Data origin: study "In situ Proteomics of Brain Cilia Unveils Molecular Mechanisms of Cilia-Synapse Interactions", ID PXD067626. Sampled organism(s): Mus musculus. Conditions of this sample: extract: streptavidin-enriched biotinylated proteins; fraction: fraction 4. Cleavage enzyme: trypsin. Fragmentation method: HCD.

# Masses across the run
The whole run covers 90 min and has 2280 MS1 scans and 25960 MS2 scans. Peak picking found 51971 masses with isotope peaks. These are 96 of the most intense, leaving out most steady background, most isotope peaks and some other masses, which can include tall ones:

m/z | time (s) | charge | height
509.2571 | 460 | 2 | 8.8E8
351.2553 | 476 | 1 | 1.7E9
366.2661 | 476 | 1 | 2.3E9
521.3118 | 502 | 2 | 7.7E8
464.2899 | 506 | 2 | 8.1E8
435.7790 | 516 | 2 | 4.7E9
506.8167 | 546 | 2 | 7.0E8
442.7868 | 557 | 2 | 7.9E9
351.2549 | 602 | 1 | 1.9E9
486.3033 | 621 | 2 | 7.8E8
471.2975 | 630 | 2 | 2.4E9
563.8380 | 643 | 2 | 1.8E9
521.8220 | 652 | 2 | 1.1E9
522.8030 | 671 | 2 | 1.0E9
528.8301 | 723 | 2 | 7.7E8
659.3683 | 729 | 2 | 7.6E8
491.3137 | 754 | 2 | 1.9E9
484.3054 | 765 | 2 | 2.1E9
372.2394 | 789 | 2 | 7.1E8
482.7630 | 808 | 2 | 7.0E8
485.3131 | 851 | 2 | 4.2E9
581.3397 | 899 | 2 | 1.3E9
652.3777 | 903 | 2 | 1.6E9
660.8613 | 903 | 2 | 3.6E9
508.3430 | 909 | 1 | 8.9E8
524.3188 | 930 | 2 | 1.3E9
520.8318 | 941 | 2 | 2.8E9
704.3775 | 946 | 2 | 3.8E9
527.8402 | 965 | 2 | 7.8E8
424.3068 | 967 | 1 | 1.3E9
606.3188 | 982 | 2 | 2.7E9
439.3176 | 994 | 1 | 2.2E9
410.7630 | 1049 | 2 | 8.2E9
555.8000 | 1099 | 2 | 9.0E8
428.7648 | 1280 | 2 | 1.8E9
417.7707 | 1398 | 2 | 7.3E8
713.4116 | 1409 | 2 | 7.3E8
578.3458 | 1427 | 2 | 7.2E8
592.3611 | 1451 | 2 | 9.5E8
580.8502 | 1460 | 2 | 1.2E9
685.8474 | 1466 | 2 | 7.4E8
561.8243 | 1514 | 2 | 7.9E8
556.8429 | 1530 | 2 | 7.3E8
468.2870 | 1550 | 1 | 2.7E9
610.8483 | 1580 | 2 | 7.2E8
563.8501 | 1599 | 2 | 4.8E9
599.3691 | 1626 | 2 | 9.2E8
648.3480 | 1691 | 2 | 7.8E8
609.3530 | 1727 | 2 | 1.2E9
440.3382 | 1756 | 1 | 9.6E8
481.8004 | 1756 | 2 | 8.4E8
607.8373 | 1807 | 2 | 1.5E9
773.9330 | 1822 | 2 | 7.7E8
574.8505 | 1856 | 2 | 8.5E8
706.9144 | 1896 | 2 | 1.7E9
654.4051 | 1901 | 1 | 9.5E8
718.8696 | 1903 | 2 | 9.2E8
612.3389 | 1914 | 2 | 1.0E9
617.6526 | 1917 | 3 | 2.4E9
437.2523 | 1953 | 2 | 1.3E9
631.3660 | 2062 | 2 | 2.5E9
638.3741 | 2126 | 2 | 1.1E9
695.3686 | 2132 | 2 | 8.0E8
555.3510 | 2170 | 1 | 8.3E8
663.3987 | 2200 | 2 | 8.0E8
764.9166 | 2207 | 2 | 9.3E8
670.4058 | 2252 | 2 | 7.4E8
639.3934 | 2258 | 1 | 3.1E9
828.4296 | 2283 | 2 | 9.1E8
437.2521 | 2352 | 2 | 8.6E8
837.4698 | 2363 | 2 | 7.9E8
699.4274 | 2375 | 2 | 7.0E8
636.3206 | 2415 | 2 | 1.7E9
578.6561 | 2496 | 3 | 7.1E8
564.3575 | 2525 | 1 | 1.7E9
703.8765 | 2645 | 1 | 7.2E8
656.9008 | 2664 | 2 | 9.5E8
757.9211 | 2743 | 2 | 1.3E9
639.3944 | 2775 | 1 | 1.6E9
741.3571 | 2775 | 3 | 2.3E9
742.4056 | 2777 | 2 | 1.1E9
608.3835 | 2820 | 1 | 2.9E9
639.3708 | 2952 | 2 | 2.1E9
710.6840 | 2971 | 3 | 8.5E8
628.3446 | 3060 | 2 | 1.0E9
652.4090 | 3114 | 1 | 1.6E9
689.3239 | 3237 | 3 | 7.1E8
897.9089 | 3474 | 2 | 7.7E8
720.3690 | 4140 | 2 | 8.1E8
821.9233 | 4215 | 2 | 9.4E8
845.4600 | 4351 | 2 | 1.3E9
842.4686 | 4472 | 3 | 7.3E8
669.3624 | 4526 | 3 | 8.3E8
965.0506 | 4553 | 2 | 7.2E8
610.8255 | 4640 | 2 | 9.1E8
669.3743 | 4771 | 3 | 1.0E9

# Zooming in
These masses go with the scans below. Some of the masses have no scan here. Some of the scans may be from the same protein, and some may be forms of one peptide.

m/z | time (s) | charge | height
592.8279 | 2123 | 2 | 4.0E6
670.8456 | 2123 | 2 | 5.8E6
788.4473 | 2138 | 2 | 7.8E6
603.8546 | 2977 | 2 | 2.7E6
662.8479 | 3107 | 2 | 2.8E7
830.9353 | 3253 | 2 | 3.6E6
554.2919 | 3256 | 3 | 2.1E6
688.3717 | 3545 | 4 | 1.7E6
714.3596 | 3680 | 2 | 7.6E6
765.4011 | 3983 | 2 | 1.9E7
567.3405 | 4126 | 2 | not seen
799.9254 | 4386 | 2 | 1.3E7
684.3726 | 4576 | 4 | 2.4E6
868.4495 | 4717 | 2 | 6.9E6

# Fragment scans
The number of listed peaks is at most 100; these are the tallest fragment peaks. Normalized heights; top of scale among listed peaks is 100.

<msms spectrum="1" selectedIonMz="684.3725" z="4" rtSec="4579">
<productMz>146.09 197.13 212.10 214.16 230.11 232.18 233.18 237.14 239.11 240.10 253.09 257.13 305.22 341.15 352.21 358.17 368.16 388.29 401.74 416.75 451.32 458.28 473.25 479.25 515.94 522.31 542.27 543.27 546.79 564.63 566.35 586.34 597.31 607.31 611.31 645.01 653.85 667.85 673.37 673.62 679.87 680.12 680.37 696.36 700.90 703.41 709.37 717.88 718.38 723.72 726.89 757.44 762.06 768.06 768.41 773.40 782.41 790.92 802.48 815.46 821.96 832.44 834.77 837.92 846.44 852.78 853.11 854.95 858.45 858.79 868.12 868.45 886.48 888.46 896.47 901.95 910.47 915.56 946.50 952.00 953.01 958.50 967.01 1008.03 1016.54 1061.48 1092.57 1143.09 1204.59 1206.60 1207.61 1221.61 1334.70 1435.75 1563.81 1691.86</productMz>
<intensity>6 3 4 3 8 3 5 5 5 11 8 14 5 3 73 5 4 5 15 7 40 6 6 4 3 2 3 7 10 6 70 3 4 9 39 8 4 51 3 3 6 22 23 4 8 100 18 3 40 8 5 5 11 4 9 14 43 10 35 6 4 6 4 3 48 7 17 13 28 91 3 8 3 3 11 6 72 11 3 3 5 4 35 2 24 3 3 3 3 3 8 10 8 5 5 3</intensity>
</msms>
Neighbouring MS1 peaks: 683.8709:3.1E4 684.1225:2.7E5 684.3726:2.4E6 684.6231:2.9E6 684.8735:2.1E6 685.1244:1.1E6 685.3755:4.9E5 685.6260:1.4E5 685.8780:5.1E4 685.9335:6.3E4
ID: (tmtpro)-LREEMEEITQQQLVHDK(tmtpro) - 0.99
Annotated peaks: 703.41 y3, 352.21 y3(2+), 910.47 b12(2+), 566.35 y2, 667.85 b8(2+), 846.44 b11(2+), 782.41 b10(2+), 451.32 y1, 718.38 b9(2+), 611.31 b7(2+), 802.48 y4, 967.01 b13(2+), 1016.54 b14(2+), 680.37 prec-17(4+)+i, 680.12 prec-17(4+), 709.37 b9-18(2+), 401.74 y4(2+), 257.13 int QQ, 773.40 b10-18(2+), 915.56 y5, 762.06 b16(3+), 1221.61 b7, 546.79 b6(2+), 230.11 int TQ, 253.09 int HD, 723.72 b15(3+), 1334.70 b8, 700.90 y9(2+), 416.75 b4(2+), 458.28 y5(2+), 815.46 b4-17, 679.87 prec-18(4+), 901.95 b12-17(2+), 757.44 y10(2+), 237.14 int VH, 1563.81 b10, 1435.75 b9, 305.22 cleaved tag, 358.17 int TQQ, 821.96 y11(2+), 958.50 b13-17(2+), 212.10 int TQ-18, 837.92 b11-17(2+), 886.48 y12(2+), 952.00 y13(2+), 1204.59 b7-17, 1092.57 b6, 1691.86 b11, 946.50 b5-17, 586.34 y7(2+), 522.31 y6(2+), 1008.03 b14-17(2+)

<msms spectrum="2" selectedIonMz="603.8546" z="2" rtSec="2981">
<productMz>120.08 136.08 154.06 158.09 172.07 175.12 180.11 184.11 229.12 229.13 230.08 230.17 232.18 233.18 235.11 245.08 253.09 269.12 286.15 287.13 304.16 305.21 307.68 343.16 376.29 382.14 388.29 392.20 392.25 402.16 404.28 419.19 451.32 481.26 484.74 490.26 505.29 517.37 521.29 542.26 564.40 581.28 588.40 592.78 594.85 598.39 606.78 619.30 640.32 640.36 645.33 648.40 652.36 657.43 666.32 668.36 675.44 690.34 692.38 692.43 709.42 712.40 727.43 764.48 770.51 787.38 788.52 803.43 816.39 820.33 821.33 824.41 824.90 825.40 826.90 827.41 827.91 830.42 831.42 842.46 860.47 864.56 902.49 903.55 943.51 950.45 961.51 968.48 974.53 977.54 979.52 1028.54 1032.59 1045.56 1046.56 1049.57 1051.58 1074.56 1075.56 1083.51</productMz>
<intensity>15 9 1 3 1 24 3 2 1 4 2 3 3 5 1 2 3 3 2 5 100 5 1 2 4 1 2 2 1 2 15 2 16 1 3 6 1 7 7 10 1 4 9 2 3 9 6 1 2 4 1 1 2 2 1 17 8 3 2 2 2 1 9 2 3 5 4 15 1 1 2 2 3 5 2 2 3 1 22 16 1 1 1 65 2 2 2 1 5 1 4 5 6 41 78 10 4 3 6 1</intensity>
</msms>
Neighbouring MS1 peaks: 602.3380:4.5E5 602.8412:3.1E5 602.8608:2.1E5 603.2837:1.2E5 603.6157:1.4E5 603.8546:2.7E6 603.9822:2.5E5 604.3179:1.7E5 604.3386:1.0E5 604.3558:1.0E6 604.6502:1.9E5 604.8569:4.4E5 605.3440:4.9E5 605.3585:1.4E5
ID: (tmtpro)-VLASLDER - 0.99
Annotated peaks: 304.16 y2, 903.55 b6, 175.12 y1, 803.43 y7, 404.28 b1, 588.40 b3, 675.44 b4, 517.37 b2, 1032.59 b7, 287.13 y2-17, 305.21 cleaved tag, 376.29 a1, 788.52 b5, 158.09 y1-17, 690.34 y6, 594.85 prec-18(2+), 770.51 b5-18, 402.16 y3-17, 286.15 y2-18, 245.08 int DE, 657.43 b4-18, 419.19 y3, 619.30 y5, 229.12 int LD

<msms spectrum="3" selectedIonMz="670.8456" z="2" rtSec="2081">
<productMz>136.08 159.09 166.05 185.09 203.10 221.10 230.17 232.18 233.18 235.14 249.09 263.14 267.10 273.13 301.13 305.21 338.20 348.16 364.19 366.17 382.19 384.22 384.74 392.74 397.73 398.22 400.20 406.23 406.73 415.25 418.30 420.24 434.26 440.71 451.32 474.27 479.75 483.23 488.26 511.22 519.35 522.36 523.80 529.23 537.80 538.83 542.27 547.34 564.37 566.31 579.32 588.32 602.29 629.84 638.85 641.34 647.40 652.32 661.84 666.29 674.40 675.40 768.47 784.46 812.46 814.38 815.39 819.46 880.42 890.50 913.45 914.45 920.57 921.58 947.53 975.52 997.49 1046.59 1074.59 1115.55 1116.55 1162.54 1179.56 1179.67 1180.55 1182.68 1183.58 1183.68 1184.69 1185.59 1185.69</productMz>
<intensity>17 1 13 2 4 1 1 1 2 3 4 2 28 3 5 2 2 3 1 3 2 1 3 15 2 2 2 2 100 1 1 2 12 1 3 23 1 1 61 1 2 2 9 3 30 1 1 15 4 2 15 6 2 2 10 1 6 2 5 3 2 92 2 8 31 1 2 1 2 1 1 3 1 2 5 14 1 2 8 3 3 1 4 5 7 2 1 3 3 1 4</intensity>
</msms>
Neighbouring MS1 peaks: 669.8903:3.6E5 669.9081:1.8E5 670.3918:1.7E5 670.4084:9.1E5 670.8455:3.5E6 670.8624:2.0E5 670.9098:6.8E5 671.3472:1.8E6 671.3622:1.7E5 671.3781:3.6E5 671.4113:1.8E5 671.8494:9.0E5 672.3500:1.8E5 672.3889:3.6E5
ID: (tmtpro)-ELQHYVTM(ox) - 0.99
Annotated peaks: 406.73 b4(2+), 675.40 b3, 488.26 b5(2+), 812.46 b4, 537.80 b6(2+), 267.10 y2, 136.08 Imm-Y, 579.32 b7-18(2+), 547.34 b2, 975.52 b5, 166.05 y1, 434.26 b1, 638.85 prec-64(2+), 1074.59 b6, 784.46 a4, 647.40 a3, 588.32 b7(2+), 947.53 a5, 301.13 int HY, 661.84 prec-18(2+), 249.09 y2-18, 203.10 y2-64, 666.29 y5, 366.17 y3, 273.13 int HY-28, 235.14 int YV-28, 529.23 y4, 348.16 y3-18, 398.22 b4-17(2+), 397.73 b4-18(2+), 263.14 int YV, 305.21 cleaved tag, 400.20 int HYV, 1046.59 a6, 602.29 y5-64, 519.35 a2, 511.22 y4-18, 364.19 int YVT, 542.27 int LQHY, 479.75 b5-17(2+)

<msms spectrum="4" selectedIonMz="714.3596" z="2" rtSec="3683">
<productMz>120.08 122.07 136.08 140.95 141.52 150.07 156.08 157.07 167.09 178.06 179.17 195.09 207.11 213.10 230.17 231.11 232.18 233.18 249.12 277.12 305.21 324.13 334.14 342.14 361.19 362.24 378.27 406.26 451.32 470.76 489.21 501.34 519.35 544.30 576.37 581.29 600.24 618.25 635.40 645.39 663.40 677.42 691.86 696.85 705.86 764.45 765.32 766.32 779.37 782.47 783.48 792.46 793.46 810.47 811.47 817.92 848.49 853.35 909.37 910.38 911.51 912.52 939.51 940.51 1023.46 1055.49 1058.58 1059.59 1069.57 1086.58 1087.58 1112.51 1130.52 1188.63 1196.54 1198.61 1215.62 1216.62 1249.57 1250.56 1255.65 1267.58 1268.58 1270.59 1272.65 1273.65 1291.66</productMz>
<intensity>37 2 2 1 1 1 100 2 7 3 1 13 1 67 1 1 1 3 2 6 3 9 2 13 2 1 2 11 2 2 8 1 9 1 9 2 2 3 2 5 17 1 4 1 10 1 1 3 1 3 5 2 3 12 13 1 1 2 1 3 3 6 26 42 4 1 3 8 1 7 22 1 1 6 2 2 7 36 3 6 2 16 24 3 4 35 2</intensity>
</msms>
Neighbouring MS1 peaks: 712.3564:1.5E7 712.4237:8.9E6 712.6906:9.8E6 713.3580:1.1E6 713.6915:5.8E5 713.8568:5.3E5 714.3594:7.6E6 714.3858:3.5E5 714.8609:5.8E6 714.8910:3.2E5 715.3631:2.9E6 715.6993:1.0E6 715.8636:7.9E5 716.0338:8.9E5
ID: (tmtpro)-TLGSFEFEGH - 0.99
Annotated peaks: 156.08 y1, 213.10 y2, 120.08 Imm-F, 939.51 b6, 663.40 b4, 342.14 y3, 195.09 y2-18, 810.47 b5, 406.26 b1, 324.13 y3-18, 576.37 b3, 519.35 b2, 489.21 y4, 1086.58 b7, 1215.62 b8, 277.12 int FE, 645.39 b4-18, 1272.65 b9, 782.47 a5, 305.21 cleaved tag, 911.51 a6, 618.25 y5, 1058.58 a7, 635.40 a4, 792.46 b5-18, 378.27 a1, 249.12 int FE-28, 334.14 int FEG, 600.24 y5-18, 765.32 y6, 909.37 y8, 501.34 b2-18

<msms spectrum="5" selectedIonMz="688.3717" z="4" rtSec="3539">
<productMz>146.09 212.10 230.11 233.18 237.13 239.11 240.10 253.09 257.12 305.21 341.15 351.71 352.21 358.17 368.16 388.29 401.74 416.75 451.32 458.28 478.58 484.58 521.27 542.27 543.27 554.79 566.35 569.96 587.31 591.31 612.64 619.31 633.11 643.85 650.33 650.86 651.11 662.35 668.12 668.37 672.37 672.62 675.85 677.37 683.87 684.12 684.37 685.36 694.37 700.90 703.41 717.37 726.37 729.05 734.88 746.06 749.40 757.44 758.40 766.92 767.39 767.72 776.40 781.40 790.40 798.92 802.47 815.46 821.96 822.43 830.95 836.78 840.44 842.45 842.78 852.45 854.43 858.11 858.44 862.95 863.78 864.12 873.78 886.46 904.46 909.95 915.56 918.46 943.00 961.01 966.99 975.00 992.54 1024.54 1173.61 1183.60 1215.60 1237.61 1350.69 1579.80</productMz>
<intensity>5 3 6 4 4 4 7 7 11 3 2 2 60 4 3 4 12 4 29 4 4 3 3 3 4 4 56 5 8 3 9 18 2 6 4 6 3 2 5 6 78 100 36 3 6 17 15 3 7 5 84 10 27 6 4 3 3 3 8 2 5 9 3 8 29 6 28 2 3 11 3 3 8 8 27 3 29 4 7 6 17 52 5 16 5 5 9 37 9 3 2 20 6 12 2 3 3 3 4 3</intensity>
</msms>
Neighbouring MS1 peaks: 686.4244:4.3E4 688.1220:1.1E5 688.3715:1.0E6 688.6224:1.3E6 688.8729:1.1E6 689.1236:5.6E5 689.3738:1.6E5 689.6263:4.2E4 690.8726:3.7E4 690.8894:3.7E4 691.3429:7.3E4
Compared with scan 1, this peptide measures about 16.00 Da heavier. Shared peaks include that scan's y3(2+), y4, y4(2+), y5, y5(2+), y9(2+), y10(2+) and y11(2+). Moved by the same mass, divided by the ion's charge: scan 1's b6(2+) to 554.79, b7 to 1237.61, b7(2+) to 619.31, b8 to 1350.69, b8(2+) to 675.85.
ID: (tmtpro)-LREEM(ox)EEITQQQLVHDK(tmtpro) - 0.99
Annotated peaks: 672.62 prec-64(4+)+i, 703.41 y3, 672.37 prec-64(4+), 352.21 y3(2+), 566.35 y2, 918.46 b12(2+), 675.85 b8(2+), 451.32 y1, 854.43 b11(2+), 790.40 b10(2+), 802.47 y4, 726.37 b9(2+), 975.00 b13(2+), 619.31 b7(2+), 684.12 prec-17(4+), 684.37 prec-17(4+)+i, 401.74 y4(2+), 1024.54 b14(2+), 257.12 int QQ, 717.37 b9-18(2+), 915.56 y5, 767.72 b16(3+)+i, 781.40 b10-18(2+), 253.09 int HD, 230.11 int TQ, 683.87 prec-18(4+), 729.05 b15(3+), 909.95 b12-17(2+), 767.39 b16(3+), 700.90 y9(2+), 237.13 int VH, 1350.69 b8, 458.28 y5(2+), 554.79 b6(2+), 416.75 b4(2+), 358.17 int TQQ, 757.44 y10(2+), 305.21 cleaved tag, 821.96 y11(2+), 1579.80 b10, 1237.61 b7, 212.10 int TQ-18, 1173.61 b7-64, 815.46 b4-17

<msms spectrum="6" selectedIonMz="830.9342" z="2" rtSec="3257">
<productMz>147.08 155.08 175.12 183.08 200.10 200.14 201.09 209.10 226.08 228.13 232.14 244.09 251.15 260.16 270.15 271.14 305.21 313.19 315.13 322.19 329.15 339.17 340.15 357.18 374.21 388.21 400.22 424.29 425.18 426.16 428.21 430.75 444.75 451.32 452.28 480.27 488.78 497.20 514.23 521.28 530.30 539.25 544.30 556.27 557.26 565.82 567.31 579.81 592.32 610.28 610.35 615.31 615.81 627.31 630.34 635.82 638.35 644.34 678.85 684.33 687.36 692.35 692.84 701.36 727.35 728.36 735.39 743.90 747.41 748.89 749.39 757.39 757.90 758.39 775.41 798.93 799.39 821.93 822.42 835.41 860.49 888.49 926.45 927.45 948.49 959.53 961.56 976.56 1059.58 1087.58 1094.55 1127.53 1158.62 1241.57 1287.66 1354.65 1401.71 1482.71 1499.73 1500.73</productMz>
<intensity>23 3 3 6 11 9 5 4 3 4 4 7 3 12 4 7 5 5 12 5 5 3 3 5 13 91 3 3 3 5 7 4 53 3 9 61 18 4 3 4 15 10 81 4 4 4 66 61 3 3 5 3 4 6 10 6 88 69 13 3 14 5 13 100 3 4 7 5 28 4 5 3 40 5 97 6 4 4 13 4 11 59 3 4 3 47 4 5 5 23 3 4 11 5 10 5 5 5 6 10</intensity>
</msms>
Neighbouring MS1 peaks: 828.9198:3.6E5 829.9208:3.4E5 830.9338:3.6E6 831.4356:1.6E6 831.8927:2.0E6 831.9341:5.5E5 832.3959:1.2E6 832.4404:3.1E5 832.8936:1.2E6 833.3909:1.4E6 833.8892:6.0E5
ID: (tmtpro)-FDAHLAQAENLQ - 0.99
Annotated peaks: 701.36 b10(2+), 775.41 b4, 638.35 b3, 544.30 b7(2+), 644.34 b9(2+), 567.31 b2, 480.27 b6(2+), 579.81 b8(2+), 888.49 b5, 959.53 b6, 757.90 b11(2+), 747.41 a4, 147.08 y1, 1087.58 b7, 692.84 b10-17(2+), 822.42 prec-17(2+), 315.13 int AEN, 260.16 y2, 200.10 int AQ, 1158.62 b8, 860.49 a5, 1287.66 b9, 200.14 int NL-28, 452.28 b1, 244.09 int EN, 271.14 int AQA, 428.21 int AENL, 635.82 b9-17(2+), 183.08 int AE-18, 313.19 int LAQ, 322.19 int AHL, 1401.71 b10, 692.35 b10-18(2+), 610.35 a3, 329.15 int QAE, 305.21 cleaved tag, 201.09 int AE, 357.18 y3-17, 749.39 b11-17(2+), 1059.58 a7, 557.26 y5-17, 209.10 int AH, 748.89 b11-18(2+), 556.27 y5-18, 821.93 prec-18(2+), 228.13 int NL, 226.08 int EN-18, 684.33 y6-18, 251.15 int HL, 1094.55 y10, 424.29 a1, 757.39 b4-18

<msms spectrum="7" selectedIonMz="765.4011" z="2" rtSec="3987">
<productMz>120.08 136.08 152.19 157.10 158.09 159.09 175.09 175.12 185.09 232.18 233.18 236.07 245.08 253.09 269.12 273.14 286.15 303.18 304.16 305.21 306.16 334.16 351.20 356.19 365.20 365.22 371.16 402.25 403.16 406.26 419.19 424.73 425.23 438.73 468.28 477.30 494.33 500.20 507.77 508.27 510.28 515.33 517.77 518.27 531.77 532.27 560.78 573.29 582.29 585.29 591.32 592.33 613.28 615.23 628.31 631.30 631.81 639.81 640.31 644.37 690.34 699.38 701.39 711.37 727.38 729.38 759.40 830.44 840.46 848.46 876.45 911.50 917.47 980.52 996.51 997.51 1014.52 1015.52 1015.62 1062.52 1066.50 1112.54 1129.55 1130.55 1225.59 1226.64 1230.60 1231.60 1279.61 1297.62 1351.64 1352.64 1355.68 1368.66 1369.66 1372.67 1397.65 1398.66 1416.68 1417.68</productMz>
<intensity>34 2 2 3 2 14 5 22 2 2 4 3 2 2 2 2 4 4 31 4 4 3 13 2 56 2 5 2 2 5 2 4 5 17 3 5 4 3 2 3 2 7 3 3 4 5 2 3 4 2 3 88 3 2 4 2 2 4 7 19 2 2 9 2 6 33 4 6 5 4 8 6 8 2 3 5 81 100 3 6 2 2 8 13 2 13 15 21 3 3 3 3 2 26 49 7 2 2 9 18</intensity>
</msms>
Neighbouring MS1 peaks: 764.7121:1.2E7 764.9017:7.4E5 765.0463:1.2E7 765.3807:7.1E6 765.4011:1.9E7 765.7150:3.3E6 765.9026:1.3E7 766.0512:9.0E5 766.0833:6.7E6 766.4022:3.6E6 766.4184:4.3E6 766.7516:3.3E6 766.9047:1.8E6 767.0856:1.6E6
Relative to scan 2, this peptide measures about 323.09 Da heavier. The peaks in common include that scan's y1, y2, y3 and y6. Shifted by that mass: that scan's b1 to 727.38 (b3 here), b2 to 840.46 (b4 here), b3 to 911.50 (b5 here), b6 to 1226.64 (b8 here), b7 to 1355.68 (b9 here).
ID: (tmtpro)-YC(cam)VLASLDER - 0.90
Annotated peaks: 304.16 y2, 175.12 y1, 1226.64 b8, 1062.52 y9, 727.38 b3, 911.50 b5, 532.27 y4, 840.46 b4, 286.15 y2-18, 628.31 b2, 531.77 y9(2+), 305.21 cleaved tag, 468.28 b1, 980.52 b6-18, 699.38 a3, 690.34 y6, 1355.68 b9, 136.08 Imm-Y, 419.19 y3, 158.09 y1-17
Probable co-eluting peptide: (tmtpro)-TADHFWTDPSADELVQR (3+), giving 303.18 y2, 402.25 y3, 477.30 b2, 515.33 y4, 592.33 b3, 644.37 y5, 729.38 b4, 759.40 y6, 830.44 y7, 876.45 b5, 917.47 y8, 1014.52 y9, 1129.55 y10, 1230.60 y11, 1416.68 y12

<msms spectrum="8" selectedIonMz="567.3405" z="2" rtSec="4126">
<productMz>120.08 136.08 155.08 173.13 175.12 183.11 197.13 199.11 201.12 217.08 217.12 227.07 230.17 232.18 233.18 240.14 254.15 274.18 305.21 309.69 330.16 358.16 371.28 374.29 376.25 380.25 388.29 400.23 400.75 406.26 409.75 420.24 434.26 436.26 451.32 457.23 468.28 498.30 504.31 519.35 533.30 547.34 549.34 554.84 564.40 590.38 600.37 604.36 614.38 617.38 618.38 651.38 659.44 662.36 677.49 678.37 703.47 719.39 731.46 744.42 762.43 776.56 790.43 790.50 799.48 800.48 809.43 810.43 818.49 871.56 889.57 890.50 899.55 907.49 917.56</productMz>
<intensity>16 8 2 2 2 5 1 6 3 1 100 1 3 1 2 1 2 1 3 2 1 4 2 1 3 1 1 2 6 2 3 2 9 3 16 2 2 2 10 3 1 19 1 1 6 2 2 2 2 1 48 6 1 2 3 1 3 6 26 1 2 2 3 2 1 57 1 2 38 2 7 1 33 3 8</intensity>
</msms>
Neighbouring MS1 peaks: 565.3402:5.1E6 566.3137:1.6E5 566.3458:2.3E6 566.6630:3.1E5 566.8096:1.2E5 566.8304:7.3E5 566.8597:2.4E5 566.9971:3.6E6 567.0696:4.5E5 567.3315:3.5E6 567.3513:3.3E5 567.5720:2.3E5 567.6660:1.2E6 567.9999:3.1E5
ID: (tmtpro)-ELAISVPT - 0.98
Annotated peaks: 217.12 y2, 800.48 b5-18, 618.38 b3, 818.49 b5, 899.55 b6-18, 731.46 b4, 547.34 b2, 434.26 b1, 917.56 b6, 889.57 a6, 199.11 y2-18, 183.11 int IS-18, 519.35 a2, 305.21 cleaved tag, 201.12 int IS, 703.47 a4, 406.26 a1, 790.50 a5, 590.38 a3, 600.37 b3-18, 173.13 int IS-28, 197.13 int VP

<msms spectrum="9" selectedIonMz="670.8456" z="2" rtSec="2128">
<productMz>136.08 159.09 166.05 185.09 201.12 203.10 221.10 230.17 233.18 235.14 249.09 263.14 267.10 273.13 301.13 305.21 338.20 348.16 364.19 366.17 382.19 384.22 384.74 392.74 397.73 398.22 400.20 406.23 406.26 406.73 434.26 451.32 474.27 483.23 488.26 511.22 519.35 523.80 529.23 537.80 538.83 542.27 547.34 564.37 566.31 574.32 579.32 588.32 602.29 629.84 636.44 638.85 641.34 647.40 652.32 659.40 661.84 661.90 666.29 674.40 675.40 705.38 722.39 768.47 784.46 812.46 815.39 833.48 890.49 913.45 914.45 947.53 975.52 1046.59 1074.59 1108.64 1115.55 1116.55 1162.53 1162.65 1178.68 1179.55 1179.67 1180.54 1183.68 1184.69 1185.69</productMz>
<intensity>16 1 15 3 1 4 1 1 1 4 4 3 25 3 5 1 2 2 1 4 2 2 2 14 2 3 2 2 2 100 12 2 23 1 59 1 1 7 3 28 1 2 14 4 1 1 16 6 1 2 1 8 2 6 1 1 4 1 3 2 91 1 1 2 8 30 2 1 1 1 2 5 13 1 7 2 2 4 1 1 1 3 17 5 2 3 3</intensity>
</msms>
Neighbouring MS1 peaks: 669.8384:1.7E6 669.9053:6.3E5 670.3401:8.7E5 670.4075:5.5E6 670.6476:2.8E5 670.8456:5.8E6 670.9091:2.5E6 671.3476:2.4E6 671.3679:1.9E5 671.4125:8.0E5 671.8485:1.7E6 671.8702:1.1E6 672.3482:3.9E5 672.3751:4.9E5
Same precursor as scan 3. Recurring here: that scan's b6, b6(2+), b7(2+), y1, y2, y3, y4 and y5.
ID: (tmtpro)-ELQHYVTM(ox) - 0.99
Annotated peaks: 406.73 b4(2+), 675.40 b3, 488.26 b5(2+), 812.46 b4, 537.80 b6(2+), 267.10 y2, 579.32 b7-18(2+), 136.08 Imm-Y, 166.05 y1, 547.34 b2, 975.52 b5, 434.26 b1, 638.85 prec-64(2+), 784.46 a4, 1074.59 b6, 647.40 a3, 588.32 b7(2+), 301.13 int HY, 947.53 a5, 661.84 prec-18(2+), 203.10 y2-64, 249.09 y2-18, 366.17 y3, 235.14 int YV-28, 273.13 int HY-28, 666.29 y5, 398.22 b4-17(2+), 529.23 y4, 263.14 int YV, 542.27 int LQHY, 348.16 y3-18, 397.73 b4-18(2+), 400.20 int HYV, 406.26 a1, 602.29 y5-64, 511.22 y4-18, 305.21 cleaved tag, 364.19 int YVT, 1046.59 a6, 201.12 int VT, 519.35 a2

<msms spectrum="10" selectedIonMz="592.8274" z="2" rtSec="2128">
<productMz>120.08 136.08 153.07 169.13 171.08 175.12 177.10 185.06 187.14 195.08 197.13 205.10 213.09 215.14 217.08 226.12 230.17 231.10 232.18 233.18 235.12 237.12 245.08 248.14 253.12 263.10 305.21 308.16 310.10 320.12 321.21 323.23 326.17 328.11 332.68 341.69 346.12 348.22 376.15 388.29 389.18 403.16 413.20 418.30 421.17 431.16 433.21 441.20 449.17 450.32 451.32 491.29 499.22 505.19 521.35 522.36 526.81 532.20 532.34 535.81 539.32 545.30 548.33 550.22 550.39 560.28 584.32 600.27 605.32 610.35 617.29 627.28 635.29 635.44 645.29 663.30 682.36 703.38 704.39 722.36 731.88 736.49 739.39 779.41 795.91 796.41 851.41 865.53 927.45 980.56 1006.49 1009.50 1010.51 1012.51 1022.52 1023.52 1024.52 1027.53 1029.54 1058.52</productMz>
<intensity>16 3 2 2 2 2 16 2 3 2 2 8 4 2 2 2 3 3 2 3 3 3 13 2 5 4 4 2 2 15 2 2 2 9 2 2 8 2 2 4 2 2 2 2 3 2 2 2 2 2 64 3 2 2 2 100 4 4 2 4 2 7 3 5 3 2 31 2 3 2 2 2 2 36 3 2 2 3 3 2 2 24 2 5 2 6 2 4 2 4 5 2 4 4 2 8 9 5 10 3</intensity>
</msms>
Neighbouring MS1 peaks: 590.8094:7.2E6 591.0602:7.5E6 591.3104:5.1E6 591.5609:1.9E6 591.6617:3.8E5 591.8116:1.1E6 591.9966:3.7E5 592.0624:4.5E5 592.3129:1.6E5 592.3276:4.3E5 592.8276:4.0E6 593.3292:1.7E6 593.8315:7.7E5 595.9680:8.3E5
ID: GFDETLAK(tmtpro) - 0.99
Annotated peaks: 522.36 y2, 451.32 y1, 635.44 y3, 584.32 prec-17(2+), 736.49 y4, 177.10 a2, 120.08 Imm-F, 320.12 b3, 245.08 int DE, 328.11 int DET-18, 205.10 b2, 346.12 int DET, 550.22 b5, 305.21 cleaved tag, 263.10 int FD, 532.20 b5-18, 980.56 y6, 213.09 int ET-18, 865.53 y5, 187.14 int TL-28, 421.17 a4, 645.29 b6-18, 231.10 int ET, 217.08 int DE-28, 197.13 int TL-18, 215.14 int TL, 663.30 b6, 449.17 b4, 431.16 b4-18

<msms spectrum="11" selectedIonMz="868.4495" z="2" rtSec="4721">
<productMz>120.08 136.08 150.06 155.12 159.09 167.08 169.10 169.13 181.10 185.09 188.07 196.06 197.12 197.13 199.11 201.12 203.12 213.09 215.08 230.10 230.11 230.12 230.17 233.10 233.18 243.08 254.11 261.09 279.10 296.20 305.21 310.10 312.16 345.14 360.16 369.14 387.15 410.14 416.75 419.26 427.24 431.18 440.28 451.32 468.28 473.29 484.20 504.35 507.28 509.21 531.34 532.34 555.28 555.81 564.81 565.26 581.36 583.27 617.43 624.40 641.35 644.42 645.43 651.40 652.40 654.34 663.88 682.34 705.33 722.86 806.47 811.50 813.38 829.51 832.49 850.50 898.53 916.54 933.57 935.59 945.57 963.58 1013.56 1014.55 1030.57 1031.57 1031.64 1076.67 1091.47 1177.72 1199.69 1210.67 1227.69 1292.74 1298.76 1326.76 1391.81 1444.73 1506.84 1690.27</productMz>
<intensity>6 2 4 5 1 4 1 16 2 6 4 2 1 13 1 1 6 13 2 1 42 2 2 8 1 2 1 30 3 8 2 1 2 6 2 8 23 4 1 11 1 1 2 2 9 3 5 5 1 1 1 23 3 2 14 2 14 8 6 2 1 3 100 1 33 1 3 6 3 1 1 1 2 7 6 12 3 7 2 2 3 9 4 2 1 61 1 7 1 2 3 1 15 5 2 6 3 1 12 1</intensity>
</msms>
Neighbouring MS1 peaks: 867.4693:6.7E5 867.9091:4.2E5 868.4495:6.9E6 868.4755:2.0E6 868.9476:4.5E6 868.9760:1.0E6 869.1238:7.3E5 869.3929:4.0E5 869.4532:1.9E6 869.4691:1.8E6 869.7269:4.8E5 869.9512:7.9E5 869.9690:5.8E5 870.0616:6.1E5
ID: (tmtpro)-NLLPSSDPVVMEM - 0.99
Annotated peaks: 645.43 b3, 1031.57 b7, 261.09 y2-18, 532.34 b2, 387.15 int PSSD, 169.13 int PV-28, 1227.69 b9, 197.13 int PV, 213.09 int DP, 419.26 b1, 296.20 int PVV, 583.27 int PSSDPV, 916.54 b6, 829.51 b5, 1326.76 b10, 617.43 a3, 185.09 int PS, 484.20 int PSSDP, 504.35 a2, 167.08 int PS-18, 150.06 y1, 410.14 y3, 1013.56 b7-18, 279.10 y2, 1199.69 a9, 898.53 b6-18, 705.33 y6, 312.16 int DPV, 1298.76 a10, 360.16 int VME, 305.21 cleaved tag, 1014.55 b7-17, 1210.67 b9-17, 427.24 int PVVM, 811.50 b5-18, 1091.47 y10, 509.21 y4

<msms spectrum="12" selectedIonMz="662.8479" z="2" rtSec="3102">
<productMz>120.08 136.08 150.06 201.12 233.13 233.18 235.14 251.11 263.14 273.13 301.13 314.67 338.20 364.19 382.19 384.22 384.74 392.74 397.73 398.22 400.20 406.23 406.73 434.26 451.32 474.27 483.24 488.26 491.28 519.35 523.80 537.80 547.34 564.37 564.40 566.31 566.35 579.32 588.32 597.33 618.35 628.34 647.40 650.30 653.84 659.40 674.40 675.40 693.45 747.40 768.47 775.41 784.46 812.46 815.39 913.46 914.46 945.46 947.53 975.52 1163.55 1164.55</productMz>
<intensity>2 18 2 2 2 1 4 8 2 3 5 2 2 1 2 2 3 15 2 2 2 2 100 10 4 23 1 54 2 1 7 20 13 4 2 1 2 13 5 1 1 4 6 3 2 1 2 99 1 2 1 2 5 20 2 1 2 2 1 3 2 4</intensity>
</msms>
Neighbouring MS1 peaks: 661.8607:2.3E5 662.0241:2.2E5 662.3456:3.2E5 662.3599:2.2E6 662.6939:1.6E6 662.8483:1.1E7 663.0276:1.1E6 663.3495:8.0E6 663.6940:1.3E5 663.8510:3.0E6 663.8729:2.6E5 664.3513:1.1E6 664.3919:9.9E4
Against scan 3, this peptide measures about 16.00 Da lighter. Recurring here: scan 3's b2, b3, b4, b4(2+), b5, b5(2+), b6(2+) and b7(2+). Shifted by that mass: scan 3's y1 to 150.06, y2 to 251.11, y5 to 650.30.
ID: (tmtpro)-ELQHYVTM - 0.99
Annotated peaks: 406.73 b4(2+), 675.40 b3, 488.26 b5(2+), 812.46 b4, 537.80 b6(2+), 136.08 Imm-Y, 579.32 b7-18(2+), 547.34 b2, 434.26 b1, 251.11 y2, 647.40 a3, 784.46 a4, 301.13 int HY, 588.32 b7(2+), 235.14 int YV-28, 273.13 int HY-28, 975.52 b5, 650.30 y5, 398.22 b4-17(2+), 653.84 prec-18(2+), 263.14 int YV, 201.12 int VT, 150.06 y1, 400.20 int HYV, 397.73 b4-18(2+), 947.53 a5, 519.35 a2, 364.19 int YVT

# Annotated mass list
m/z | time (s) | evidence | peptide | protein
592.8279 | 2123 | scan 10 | GFDETLAK(tmtpro) | Mtor
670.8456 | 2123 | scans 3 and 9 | (tmtpro)-ELQHYVTM(ox) | Mtor
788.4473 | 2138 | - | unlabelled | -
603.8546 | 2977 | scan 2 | (tmtpro)-VLASLDER | Mtor
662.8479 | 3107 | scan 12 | (tmtpro)-ELQHYVTM | Mtor
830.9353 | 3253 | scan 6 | (tmtpro)-FDAHLAQAENLQ | Mtor
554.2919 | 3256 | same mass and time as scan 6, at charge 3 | (tmtpro)-FDAHLAQAENLQ | Mtor
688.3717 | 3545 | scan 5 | (tmtpro)-LREEM(ox)EEITQQQLVHDK(tmtpro) | Mtor
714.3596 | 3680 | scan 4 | (tmtpro)-TLGSFEFEGH | Mtor
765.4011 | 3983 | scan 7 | (tmtpro)-YC(cam)VLASLDER | Mtor
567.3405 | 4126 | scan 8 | (tmtpro)-ELAISVPT | Mtor
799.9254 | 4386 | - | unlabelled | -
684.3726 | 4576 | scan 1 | (tmtpro)-LREEMEEITQQQLVHDK(tmtpro) | Mtor
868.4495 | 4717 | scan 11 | (tmtpro)-NLLPSSDPVVMEM | Mtor

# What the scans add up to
- Scans 1, 2, 3, 4, 5, 6, 7, 8, 9, 10, 11 and 12: 9 peptides of Serine/threonine-protein kinase mTOR (Mtor, Q9JLN9). These scans cover residues 43-50, 113-125, 174-181, 244-251, 282-298, 588-597 and 673-694 of its 2549 residues.